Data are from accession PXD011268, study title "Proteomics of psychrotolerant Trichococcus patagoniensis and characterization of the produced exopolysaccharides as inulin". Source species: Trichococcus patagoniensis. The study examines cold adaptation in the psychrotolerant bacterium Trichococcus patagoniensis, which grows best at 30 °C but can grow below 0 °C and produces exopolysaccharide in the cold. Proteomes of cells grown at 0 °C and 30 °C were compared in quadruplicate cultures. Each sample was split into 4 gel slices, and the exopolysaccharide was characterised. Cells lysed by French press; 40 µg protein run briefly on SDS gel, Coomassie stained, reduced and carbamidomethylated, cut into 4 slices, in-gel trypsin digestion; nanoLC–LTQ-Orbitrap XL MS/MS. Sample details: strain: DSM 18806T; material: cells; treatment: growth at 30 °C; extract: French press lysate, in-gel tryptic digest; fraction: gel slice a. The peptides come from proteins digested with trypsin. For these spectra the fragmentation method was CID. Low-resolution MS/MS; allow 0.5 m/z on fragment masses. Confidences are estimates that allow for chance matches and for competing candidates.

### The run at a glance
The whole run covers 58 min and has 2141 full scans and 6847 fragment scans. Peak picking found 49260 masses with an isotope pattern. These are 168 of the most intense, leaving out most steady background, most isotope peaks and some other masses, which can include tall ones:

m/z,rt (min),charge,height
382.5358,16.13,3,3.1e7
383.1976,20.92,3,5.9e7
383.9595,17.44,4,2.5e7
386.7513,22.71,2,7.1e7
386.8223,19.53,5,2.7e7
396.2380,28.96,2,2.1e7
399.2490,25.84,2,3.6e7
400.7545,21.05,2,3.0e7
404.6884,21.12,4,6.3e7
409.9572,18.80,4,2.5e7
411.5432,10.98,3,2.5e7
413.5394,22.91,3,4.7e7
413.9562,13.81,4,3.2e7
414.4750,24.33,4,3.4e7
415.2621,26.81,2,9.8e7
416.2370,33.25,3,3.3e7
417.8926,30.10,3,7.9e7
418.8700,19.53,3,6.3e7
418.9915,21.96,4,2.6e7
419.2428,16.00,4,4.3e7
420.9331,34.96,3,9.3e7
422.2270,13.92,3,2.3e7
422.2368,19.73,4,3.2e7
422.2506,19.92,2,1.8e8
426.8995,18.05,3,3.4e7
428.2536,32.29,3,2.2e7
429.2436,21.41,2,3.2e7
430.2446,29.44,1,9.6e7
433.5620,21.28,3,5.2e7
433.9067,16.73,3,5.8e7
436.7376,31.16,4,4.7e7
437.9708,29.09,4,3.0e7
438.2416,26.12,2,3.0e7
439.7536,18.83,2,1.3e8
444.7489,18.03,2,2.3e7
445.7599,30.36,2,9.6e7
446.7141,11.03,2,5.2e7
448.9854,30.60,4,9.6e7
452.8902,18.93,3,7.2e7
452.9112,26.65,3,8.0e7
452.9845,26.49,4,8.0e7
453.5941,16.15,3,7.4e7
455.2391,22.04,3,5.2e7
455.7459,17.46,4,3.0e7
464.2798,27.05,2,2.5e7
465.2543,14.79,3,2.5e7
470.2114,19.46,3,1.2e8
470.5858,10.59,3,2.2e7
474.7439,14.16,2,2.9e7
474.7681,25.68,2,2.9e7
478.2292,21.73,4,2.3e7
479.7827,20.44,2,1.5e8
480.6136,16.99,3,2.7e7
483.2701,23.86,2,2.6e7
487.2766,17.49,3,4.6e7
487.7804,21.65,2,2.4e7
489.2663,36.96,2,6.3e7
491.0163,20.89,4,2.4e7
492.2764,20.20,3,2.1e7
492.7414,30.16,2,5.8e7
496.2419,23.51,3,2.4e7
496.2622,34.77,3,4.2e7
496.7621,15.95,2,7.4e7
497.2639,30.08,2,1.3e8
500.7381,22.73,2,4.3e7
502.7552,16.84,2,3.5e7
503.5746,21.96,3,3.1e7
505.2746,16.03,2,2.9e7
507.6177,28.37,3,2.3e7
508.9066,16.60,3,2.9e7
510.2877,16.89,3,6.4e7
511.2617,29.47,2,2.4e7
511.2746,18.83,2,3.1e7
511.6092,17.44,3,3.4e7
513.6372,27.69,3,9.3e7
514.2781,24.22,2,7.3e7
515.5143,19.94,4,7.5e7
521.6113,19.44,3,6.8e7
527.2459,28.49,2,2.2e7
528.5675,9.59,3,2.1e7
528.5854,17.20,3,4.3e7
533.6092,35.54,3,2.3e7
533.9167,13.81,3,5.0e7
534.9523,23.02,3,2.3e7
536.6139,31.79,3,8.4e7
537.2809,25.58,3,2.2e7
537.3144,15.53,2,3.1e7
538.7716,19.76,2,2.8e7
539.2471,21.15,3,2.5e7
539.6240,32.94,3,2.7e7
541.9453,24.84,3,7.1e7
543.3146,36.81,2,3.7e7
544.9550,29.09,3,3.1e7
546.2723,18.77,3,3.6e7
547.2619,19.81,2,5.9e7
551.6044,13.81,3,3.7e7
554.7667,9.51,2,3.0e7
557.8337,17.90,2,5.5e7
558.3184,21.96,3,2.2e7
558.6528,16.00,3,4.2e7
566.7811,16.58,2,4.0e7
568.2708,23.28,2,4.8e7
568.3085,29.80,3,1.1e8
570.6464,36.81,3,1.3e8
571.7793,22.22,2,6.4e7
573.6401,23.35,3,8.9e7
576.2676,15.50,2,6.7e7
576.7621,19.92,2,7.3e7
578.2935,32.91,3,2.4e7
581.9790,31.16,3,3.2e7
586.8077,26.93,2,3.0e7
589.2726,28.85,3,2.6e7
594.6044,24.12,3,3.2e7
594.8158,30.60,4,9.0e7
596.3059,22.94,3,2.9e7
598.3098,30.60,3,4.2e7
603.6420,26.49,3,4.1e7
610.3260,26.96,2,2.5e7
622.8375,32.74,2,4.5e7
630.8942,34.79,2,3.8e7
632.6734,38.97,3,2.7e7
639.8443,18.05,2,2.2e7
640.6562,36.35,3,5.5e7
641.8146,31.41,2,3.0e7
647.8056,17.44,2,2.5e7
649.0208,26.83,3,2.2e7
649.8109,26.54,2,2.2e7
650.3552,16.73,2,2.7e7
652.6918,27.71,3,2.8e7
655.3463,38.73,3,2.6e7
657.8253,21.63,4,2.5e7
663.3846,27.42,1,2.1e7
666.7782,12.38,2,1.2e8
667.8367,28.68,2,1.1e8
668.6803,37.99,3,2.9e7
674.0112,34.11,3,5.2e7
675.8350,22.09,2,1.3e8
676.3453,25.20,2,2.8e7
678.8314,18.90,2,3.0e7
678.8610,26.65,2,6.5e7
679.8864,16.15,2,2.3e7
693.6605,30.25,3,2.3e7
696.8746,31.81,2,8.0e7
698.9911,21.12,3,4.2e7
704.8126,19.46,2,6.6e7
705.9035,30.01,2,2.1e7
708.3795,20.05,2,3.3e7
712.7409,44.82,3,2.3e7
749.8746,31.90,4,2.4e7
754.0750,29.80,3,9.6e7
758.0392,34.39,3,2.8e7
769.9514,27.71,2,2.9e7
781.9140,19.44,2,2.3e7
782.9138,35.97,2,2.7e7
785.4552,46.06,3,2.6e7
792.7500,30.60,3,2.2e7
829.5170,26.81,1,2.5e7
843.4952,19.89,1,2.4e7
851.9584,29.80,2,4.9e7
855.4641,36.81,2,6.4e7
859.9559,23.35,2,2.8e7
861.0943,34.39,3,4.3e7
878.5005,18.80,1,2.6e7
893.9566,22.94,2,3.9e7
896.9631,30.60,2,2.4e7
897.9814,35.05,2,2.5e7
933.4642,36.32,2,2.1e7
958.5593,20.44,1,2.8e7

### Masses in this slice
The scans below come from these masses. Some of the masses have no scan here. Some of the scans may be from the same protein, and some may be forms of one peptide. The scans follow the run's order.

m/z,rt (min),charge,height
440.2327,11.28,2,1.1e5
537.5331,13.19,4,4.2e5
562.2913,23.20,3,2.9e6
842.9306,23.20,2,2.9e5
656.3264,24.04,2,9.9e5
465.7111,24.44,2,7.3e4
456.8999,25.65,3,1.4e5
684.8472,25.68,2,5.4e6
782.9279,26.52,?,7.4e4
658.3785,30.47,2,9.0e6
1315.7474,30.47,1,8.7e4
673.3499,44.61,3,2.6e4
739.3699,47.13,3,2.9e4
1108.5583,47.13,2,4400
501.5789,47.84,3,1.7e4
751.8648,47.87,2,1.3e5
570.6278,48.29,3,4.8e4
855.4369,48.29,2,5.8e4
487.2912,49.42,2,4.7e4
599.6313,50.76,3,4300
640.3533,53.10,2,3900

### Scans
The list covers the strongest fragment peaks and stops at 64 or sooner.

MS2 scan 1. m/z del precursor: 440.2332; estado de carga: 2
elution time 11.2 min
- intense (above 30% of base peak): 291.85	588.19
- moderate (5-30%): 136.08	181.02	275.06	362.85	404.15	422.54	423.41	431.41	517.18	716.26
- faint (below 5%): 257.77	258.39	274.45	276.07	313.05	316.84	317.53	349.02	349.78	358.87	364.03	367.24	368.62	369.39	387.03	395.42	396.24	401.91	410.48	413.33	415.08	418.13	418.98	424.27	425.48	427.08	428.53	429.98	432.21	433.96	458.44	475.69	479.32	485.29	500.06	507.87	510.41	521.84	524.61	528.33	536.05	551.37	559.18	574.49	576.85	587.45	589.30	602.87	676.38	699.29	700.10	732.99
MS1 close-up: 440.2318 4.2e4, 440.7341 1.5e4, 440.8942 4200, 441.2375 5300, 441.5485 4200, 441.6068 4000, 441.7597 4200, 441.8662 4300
Interpreted peaks: b2-17 (275.06), y2 (276.07), b2 (291.85), b3 (362.85), b3 iso1 (364.03), y3 (404.15), precursor-18^2+ (431.41), y4 (517.18), y5 (588.19), y5 iso1 (589.30), y6-17 (699.29), y6-17 iso1 (700.10)
Ranking:
  YQAIQEK [secure]
Protein: Amino acid ABC transporter substrate-binding protein (PAAT family) /amino acid ABC transporter membrane protein (PAAT family) (C8U37_12315, A0A2T5IBW2)

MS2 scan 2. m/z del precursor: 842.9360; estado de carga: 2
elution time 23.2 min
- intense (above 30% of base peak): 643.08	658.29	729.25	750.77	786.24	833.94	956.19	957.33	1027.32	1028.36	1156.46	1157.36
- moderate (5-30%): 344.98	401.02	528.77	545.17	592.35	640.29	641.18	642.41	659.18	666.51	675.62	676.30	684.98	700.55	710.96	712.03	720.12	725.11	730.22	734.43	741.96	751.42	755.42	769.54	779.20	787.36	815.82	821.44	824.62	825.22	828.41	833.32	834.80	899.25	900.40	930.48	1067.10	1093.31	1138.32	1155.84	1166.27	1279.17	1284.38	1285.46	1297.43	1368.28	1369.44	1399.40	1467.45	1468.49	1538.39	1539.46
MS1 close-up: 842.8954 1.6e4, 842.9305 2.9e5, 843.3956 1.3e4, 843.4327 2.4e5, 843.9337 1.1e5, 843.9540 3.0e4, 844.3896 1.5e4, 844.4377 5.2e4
Interpreted peaks: b4 (401.02), y6 (592.35), b6-18 or b13-18^2+ (640.29), y13^2+ (643.08), b6 (658.29), b6 iso1 (659.18), y14^2+ (700.55), b7 (729.25), b7 iso1 (730.22), b15^2+ (734.43), y15^2+ (750.77), y7 (755.42), b8 (786.24), b8 iso1 (787.36), b9-18 or y8-17 (825.22), precursor-18^2+ (833.94), y9 (899.25), y9 iso1 (900.40), b10 (930.48), y10 (956.19), y10 iso1 (957.33), y11 (1027.32), y11 iso1 (1028.36), b11 (1093.31), y12-18 (1138.32), y12 (1156.46), y12 iso1 (1157.36), y13 (1284.38), y13 iso1 (1285.46), b13 (1297.43), b14 (1368.28), b14 iso1 (1369.44), y14 (1399.40), b15 (1467.45), b15 iso1 (1468.49), b16 (1538.39)
Ranking:
  LATDKEAGGSYGFAVAK [secure]
Protein: Amino acid ABC transporter substrate-binding protein (PAAT family) /amino acid ABC transporter membrane protein (PAAT family) (C8U37_12315, A0A2T5IBW2)

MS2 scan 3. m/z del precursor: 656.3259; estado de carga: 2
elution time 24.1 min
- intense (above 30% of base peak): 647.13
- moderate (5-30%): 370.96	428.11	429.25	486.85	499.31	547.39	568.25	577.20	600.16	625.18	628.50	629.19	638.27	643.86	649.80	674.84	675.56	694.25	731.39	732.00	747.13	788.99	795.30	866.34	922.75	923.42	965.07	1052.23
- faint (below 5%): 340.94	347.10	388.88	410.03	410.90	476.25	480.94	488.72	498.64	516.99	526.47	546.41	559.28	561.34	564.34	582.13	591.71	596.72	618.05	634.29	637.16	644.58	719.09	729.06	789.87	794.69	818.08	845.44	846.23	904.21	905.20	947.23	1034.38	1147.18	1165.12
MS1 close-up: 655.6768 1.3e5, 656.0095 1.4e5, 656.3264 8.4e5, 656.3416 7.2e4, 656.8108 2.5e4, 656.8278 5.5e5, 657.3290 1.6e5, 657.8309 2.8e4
Interpreted peaks: y3 (347.10), b4-18 (370.96), b5-18 (428.11), y4 (476.25), y11-18^2+ (568.25), y11^2+ (577.20), b7-18 (600.16), precursor-18^2+ (647.13), y6 (694.25), b8-18 (747.13), y7 (795.30), y8 (866.34), y9 (923.42), b10-18 (947.23), b11 or y10 (1052.23)
Ranking:
  TGTEGATFAESIK [secure]
Protein: Amino acid ABC transporter substrate-binding protein (PAAT family) /amino acid ABC transporter membrane protein (PAAT family) (C8U37_12315, A0A2T5IBW2)

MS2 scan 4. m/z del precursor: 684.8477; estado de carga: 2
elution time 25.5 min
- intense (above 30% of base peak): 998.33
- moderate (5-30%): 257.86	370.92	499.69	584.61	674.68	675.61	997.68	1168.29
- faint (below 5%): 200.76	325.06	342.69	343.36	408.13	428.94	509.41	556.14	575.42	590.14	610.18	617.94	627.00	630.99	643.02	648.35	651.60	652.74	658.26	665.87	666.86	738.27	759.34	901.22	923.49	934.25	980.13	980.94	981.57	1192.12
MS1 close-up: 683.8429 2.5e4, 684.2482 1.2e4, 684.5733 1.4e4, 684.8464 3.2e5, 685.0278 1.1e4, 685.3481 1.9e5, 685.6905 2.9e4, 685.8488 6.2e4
Interpreted peaks: b3 (257.86), b4 (370.92), y3 (408.13), y8^2+ (499.69), y9^2+ (556.14), y10^2+ (584.61), y5 (610.18), b6 (630.99), y6 (738.27), b7 (759.34), y7 (901.22), y8-18 (980.13), y8-18 iso1 (980.94), y8 (998.33), y10 (1168.29)
Ranking:
  SLGLPYQTTM[Oxidation]NK [secure]
Protein: Amino acid ABC transporter substrate-binding protein (PAAT family) /amino acid ABC transporter membrane protein (PAAT family) (C8U37_12315, A0A2T5IBW2)

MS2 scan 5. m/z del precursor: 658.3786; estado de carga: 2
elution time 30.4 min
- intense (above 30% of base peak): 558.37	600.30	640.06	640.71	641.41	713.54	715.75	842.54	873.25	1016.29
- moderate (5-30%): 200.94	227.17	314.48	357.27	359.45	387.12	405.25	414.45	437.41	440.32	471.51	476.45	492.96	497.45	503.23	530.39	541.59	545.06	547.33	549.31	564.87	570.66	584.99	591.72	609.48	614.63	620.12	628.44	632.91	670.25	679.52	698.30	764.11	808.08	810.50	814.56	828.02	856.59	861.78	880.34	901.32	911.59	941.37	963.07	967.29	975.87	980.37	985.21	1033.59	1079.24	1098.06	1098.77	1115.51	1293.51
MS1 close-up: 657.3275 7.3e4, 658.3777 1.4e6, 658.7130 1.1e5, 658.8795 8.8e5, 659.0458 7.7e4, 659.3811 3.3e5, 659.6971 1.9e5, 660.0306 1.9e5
Interpreted peaks: b2 (200.94), y7^2+ (357.27), b4 (387.12), y5 (503.23), y11^2+ (558.37), y6 (600.30), b7-18 (698.30), y7 (713.54), y8 (842.54), b10-18 (967.29), y10 (1016.29), y11 (1115.51)
Ranking:
  SIVSSELPTAIAK [secure]
Protein: Phosphoglucomutase (C8U37_106131, A0A2T5IMG8)

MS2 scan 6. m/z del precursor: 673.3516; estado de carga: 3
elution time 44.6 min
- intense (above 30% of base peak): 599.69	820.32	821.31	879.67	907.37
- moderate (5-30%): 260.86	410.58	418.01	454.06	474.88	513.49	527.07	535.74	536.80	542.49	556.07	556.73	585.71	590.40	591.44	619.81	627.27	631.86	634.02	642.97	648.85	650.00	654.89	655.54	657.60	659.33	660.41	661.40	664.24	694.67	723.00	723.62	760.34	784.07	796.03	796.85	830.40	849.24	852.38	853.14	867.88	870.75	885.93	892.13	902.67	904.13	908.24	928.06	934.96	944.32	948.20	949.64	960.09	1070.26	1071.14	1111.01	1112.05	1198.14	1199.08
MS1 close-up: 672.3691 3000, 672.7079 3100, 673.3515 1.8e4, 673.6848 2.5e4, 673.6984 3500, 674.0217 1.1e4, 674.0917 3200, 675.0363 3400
Interpreted peaks: b2 (260.86), y7^2+ (410.58), b7^2+ (418.01), y8^2+ (454.06), b8^2+ (474.88), y9^2+ (535.74), b9^2+ (556.07), b10^2+ (599.69), y6 (723.00), y7 (820.32), y7 iso1 (821.31), y15^2+ (879.67), b15^2+ (885.93), y8 (907.37), y8 iso1 (908.24), y16-18^2+ (934.96), y16^2+ (944.32), b8 (948.20), y9 (1070.26), y9 iso1 (1071.14)
Ranking:
  MEAEKVFIYSPFSQLTK [secure]
Protein: Single-stranded-DNA-specific exonuclease RecJ (C8U37_10923, A0A2T5IKB7)

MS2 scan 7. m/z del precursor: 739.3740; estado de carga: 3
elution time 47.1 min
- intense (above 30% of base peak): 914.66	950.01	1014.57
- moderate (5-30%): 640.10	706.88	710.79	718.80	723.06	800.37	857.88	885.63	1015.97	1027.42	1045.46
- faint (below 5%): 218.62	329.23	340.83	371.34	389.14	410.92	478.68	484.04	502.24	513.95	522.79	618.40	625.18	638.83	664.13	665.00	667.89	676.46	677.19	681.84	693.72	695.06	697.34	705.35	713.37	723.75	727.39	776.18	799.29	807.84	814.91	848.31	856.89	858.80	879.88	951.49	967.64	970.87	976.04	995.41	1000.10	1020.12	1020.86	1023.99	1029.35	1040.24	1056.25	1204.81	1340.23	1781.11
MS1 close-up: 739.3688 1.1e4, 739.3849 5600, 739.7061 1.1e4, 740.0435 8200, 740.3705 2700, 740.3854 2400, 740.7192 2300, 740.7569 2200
Interpreted peaks: b4 (389.14), b5 (502.24), b13^2+ (706.88), y14^2+ (800.37), y15^2+ (857.88), y16^2+ (914.66), y17^2+ (950.01), b18-18^2+ (976.04), y18^2+ (1014.57), y11 (1204.81)
Ranking:
  STEALDMYTALTDSKDLLTK [probable]
Protein: Single-stranded-DNA-specific exonuclease RecJ (C8U37_10923, A0A2T5IKB7)

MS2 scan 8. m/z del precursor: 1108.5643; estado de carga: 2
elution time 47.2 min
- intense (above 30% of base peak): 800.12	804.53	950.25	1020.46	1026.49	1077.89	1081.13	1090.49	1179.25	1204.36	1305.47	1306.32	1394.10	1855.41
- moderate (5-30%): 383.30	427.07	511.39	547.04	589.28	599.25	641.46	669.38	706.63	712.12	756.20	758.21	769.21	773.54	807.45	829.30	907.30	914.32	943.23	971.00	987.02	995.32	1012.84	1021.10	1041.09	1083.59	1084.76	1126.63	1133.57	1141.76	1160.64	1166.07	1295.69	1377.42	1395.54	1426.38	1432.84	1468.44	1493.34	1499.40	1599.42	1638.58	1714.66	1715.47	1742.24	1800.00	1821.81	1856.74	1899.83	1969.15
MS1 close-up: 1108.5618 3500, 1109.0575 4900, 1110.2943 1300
Same neutral mass as scan 7, in a different charge state and at about the same time. Shared peaks include that scan's y11, y14^2+, y16^2+ and y17^2+.
Interpreted peaks: y5 (589.28), y14^2+ (800.12), y7 (804.53), y16^2+ (914.32), y17^2+ (950.25), y9 (1020.46), y10 (1133.57), y11 (1204.36), y12 (1305.47), y12 iso1 (1306.32), y13 (1468.44), b14 (1499.40), y14 or a15 (1599.42), y15 (1714.66), y15 iso1 (1715.47), b17 (1855.41)
Ranking:
  STEALDMYTALTDSKDLLTK [secure]
Protein: Single-stranded-DNA-specific exonuclease RecJ (C8U37_10923, A0A2T5IKB7)

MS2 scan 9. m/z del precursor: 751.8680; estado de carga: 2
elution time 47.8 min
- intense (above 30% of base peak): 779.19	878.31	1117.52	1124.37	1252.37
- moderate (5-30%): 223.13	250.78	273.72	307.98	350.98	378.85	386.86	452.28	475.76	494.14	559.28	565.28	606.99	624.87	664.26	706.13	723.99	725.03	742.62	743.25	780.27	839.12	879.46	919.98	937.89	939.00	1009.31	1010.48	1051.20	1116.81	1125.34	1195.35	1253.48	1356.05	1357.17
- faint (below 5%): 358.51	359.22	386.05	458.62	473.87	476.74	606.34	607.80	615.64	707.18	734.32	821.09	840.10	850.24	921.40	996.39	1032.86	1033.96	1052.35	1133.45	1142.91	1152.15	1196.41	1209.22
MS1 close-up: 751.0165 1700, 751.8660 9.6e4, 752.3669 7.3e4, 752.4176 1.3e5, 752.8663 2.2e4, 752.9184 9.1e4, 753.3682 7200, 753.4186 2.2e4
Interpreted peaks: b2 (250.78), b3 (307.98), b4 (378.85), y4 (452.28), b5-18 (475.76), b5-18 iso1 (476.74), b5 (494.14), y5 (565.28), b6-18 (606.99), b6-18 iso1 (607.80), b6 (624.87), y6 (664.26), b7-18 (706.13), b7-18 iso1 (707.18), b7 (723.99), b7 iso1 (725.03), precursor-18^2+ (742.62), y7 (779.19), y7 iso1 (780.27), b8-18 (821.09), b8 (839.12), b8 iso1 (840.10), y8 (878.31), y8 iso1 (879.46), y9 (1009.31), y9 iso1 (1010.48), b10 (1051.20), b10 iso1 (1052.35), y10 (1124.37), y10 iso1 (1125.34), b11 (1152.15), y11 (1195.35), y11 iso1 (1196.41), b12 (1209.22), y12 (1252.37), y12 iso1 (1253.48)
Ranking:
  SYGADMVDVLTGFK [secure]
Protein: Phosphoglucomutase (C8U37_106131, A0A2T5IMG8)

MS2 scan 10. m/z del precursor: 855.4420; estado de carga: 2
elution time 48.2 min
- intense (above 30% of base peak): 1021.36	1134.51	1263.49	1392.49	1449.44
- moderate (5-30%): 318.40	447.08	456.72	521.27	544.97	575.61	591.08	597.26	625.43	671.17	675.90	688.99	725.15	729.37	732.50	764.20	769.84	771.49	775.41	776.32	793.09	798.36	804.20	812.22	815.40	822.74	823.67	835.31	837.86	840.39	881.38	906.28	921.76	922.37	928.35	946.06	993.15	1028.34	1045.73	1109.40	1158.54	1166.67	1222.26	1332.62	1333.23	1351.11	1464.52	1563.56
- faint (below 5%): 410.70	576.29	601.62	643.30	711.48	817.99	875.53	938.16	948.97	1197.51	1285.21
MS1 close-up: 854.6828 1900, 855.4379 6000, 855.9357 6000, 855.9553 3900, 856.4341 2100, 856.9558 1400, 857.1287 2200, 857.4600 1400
Interpreted peaks: b4 (447.08), b5 (576.29), b6-18 (671.17), b6 (688.99), y13^2+ (725.15), y6 (764.20), b7 (804.20), y7 (835.31), y8 (906.28), b9-18 (928.35), b9 (946.06), y9 (1021.36), b10 (1109.40), y10 (1134.51), b11 (1222.26), y11 (1263.49), y12 (1392.49), y13 (1449.44), b13 (1464.52), b14 (1563.56)
Ranking:
  M[Oxidation]LGEEIDAAYLELVK [secure]
Protein: Phosphoglucomutase (C8U37_106131, A0A2T5IMG8)

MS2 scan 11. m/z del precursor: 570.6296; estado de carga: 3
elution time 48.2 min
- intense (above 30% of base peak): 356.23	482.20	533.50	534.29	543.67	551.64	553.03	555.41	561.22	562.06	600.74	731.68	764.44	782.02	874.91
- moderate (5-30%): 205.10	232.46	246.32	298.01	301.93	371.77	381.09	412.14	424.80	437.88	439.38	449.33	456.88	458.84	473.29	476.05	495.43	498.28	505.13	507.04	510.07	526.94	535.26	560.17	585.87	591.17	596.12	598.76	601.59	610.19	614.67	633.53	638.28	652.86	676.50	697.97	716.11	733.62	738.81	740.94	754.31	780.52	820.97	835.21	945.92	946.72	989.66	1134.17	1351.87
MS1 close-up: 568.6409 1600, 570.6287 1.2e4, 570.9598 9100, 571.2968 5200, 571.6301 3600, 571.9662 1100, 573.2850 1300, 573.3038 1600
The same neutral mass as scan 10, at another charge and at about the same time. The peaks in common include scan 10's b9, y6, y7 and y10.
Interpreted peaks: b8^2+ (437.88), b9^2+ (473.29), b10^2+ (555.41), b12^2+ (676.50), y6 (764.44), b14^2+ or y14^2+ (782.02), y7 (835.21), b8 (874.91), b9 (945.92), b9 iso1 (946.72), y10 (1134.17)
Ranking:
  M[Oxidation]LGEEIDAAYLELVK [probable]
Protein: Phosphoglucomutase (C8U37_106131, A0A2T5IMG8)

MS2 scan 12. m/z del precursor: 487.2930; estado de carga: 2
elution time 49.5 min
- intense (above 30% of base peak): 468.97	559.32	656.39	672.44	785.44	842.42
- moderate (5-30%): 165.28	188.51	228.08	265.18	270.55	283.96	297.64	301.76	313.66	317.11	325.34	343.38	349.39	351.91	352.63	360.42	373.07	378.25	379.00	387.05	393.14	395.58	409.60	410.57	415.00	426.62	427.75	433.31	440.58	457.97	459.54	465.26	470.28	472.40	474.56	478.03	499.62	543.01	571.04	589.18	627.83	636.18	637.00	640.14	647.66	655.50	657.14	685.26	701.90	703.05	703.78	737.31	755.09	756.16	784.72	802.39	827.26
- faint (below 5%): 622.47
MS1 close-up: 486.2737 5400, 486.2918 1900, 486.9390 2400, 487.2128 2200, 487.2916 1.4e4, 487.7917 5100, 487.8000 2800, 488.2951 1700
Interpreted peaks: b3-18 (283.96), y3 (373.07), y7^2+ (393.14), b4 (415.00), y4-18 (470.28), precursor-18^2+ (478.03), y5 (559.32), y6 (672.44), y7 (785.44), b8 (827.26), y8 (842.42)
Ranking:
  MGLLADLLK [secure]
Protein: Single-stranded-DNA-specific exonuclease RecJ (C8U37_10923, A0A2T5IKB7)

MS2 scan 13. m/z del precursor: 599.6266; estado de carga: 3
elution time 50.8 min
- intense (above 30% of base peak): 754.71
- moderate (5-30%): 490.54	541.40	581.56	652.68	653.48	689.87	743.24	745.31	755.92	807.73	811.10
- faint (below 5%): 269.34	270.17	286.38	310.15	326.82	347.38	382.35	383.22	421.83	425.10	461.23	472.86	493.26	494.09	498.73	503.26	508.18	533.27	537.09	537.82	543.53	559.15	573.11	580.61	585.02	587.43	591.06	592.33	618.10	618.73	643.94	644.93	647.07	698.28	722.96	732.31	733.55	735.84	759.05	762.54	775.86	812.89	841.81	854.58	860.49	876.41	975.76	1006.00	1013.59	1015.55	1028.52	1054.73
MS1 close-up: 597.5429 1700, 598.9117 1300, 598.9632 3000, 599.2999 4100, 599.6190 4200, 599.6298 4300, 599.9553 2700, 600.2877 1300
Interpreted peaks: b11-18^2+ or y10-17^2+ (581.56), y13^2+ (754.71)
Ranking:
  AAM[Oxidation]TIDGSWMVQTIEK [outside chance]
  AAMTIDGSWM[Oxidation]VQTIEK [outside chance]
  ADYEIAEGQSNQTTLR at M+1 [outside chance]
Protein: Carbohydrate ABC transporter substrate-binding protein (CUT1 family) (C8U37_1179, A0A2T5IF13), if the peptide is right

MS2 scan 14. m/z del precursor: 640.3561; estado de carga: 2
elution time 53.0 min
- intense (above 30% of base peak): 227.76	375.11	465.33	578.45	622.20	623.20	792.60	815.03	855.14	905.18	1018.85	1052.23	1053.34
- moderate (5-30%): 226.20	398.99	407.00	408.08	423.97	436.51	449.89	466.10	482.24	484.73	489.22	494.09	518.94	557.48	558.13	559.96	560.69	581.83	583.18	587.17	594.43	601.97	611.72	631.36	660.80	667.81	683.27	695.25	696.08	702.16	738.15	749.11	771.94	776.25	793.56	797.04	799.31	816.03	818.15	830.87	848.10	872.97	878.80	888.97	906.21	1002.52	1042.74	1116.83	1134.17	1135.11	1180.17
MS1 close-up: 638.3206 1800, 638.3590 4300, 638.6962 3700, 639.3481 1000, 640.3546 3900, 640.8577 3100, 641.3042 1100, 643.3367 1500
Interpreted peaks: b2 (227.76), b3 (375.11), y4 (465.33), y5 (578.45), y10^2+ (583.18), precursor-18^2+ (631.36), b6 (702.16), b7 (815.03), b7 iso1 (816.03), y8 (905.18), y8 iso1 (906.21), y9 (1052.23), y9 iso1 (1053.34)
Ranking:
  NLFLDVIGFNK [secure]
Protein: Single-stranded-DNA-specific exonuclease RecJ (C8U37_10923, A0A2T5IKB7)

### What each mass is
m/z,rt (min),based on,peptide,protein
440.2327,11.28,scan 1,YQAIQEK,Amino acid ABC transporter substrate-binding protein (PAAT family) /amino acid ABC transporter membrane protein (PAAT family) (A0A2T5IBW2)
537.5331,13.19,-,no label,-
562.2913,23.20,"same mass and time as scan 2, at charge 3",LATDKEAGGSYGFAVAK,Amino acid ABC transporter substrate-binding protein (PAAT family) /amino acid ABC transporter membrane protein (PAAT family) (A0A2T5IBW2)
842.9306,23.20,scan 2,LATDKEAGGSYGFAVAK,Amino acid ABC transporter substrate-binding protein (PAAT family) /amino acid ABC transporter membrane protein (PAAT family) (A0A2T5IBW2)
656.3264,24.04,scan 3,TGTEGATFAESIK,Amino acid ABC transporter substrate-binding protein (PAAT family) /amino acid ABC transporter membrane protein (PAAT family) (A0A2T5IBW2)
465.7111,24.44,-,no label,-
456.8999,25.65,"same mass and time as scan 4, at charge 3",SLGLPYQTTM[Oxidation]NK,Amino acid ABC transporter substrate-binding protein (PAAT family) /amino acid ABC transporter membrane protein (PAAT family) (A0A2T5IBW2)
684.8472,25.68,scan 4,SLGLPYQTTM[Oxidation]NK,Amino acid ABC transporter substrate-binding protein (PAAT family) /amino acid ABC transporter membrane protein (PAAT family) (A0A2T5IBW2)
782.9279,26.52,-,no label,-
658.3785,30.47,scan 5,SIVSSELPTAIAK,Phosphoglucomutase (A0A2T5IMG8)
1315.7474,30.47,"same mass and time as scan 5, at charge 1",SIVSSELPTAIAK,Phosphoglucomutase (A0A2T5IMG8)
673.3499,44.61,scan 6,MEAEKVFIYSPFSQLTK,Single-stranded-DNA-specific exonuclease RecJ (A0A2T5IKB7)
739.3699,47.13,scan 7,STEALDMYTALTDSKDLLTK,Single-stranded-DNA-specific exonuclease RecJ (A0A2T5IKB7)
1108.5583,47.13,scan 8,STEALDMYTALTDSKDLLTK,Single-stranded-DNA-specific exonuclease RecJ (A0A2T5IKB7)
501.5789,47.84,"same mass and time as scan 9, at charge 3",SYGADMVDVLTGFK,Phosphoglucomutase (A0A2T5IMG8)
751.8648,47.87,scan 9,SYGADMVDVLTGFK,Phosphoglucomutase (A0A2T5IMG8)
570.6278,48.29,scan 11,M[Oxidation]LGEEIDAAYLELVK,Phosphoglucomutase (A0A2T5IMG8)
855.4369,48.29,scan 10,M[Oxidation]LGEEIDAAYLELVK,Phosphoglucomutase (A0A2T5IMG8)
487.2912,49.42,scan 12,MGLLADLLK,Single-stranded-DNA-specific exonuclease RecJ (A0A2T5IKB7)
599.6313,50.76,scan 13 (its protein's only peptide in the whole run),AAM[Oxidation]TIDGSWMVQTIEK (only a guess),"Carbohydrate ABC transporter substrate-binding protein (CUT1 family) (A0A2T5IF13), if the peptide is right (rests on one peptide)"
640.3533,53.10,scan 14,NLFLDVIGFNK,Single-stranded-DNA-specific exonuclease RecJ (A0A2T5IKB7)

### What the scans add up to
- Scans 1, 2, 3 and 4: 4 peptides of Amino acid ABC transporter substrate-binding protein (PAAT family) /amino acid ABC transporter membrane protein (PAAT family) (C8U37_12315, A0A2T5IBW2). These scans cover residues 149-161, 209-225, 248-254 and 624-635 of its 717 residues.
- Scans 5, 9, 10 and 11: 3 peptides of Phosphoglucomutase (C8U37_106131, A0A2T5IMG8). These scans cover residues 202-216 and 357-383 of its 575 residues.
- Scans 6, 7, 8, 12 and 14: 4 peptides of Single-stranded-DNA-specific exonuclease RecJ (C8U37_10923, A0A2T5IKB7). These scans cover residues 393-412, 515-525, 638-646 and 751-767 of its 776 residues.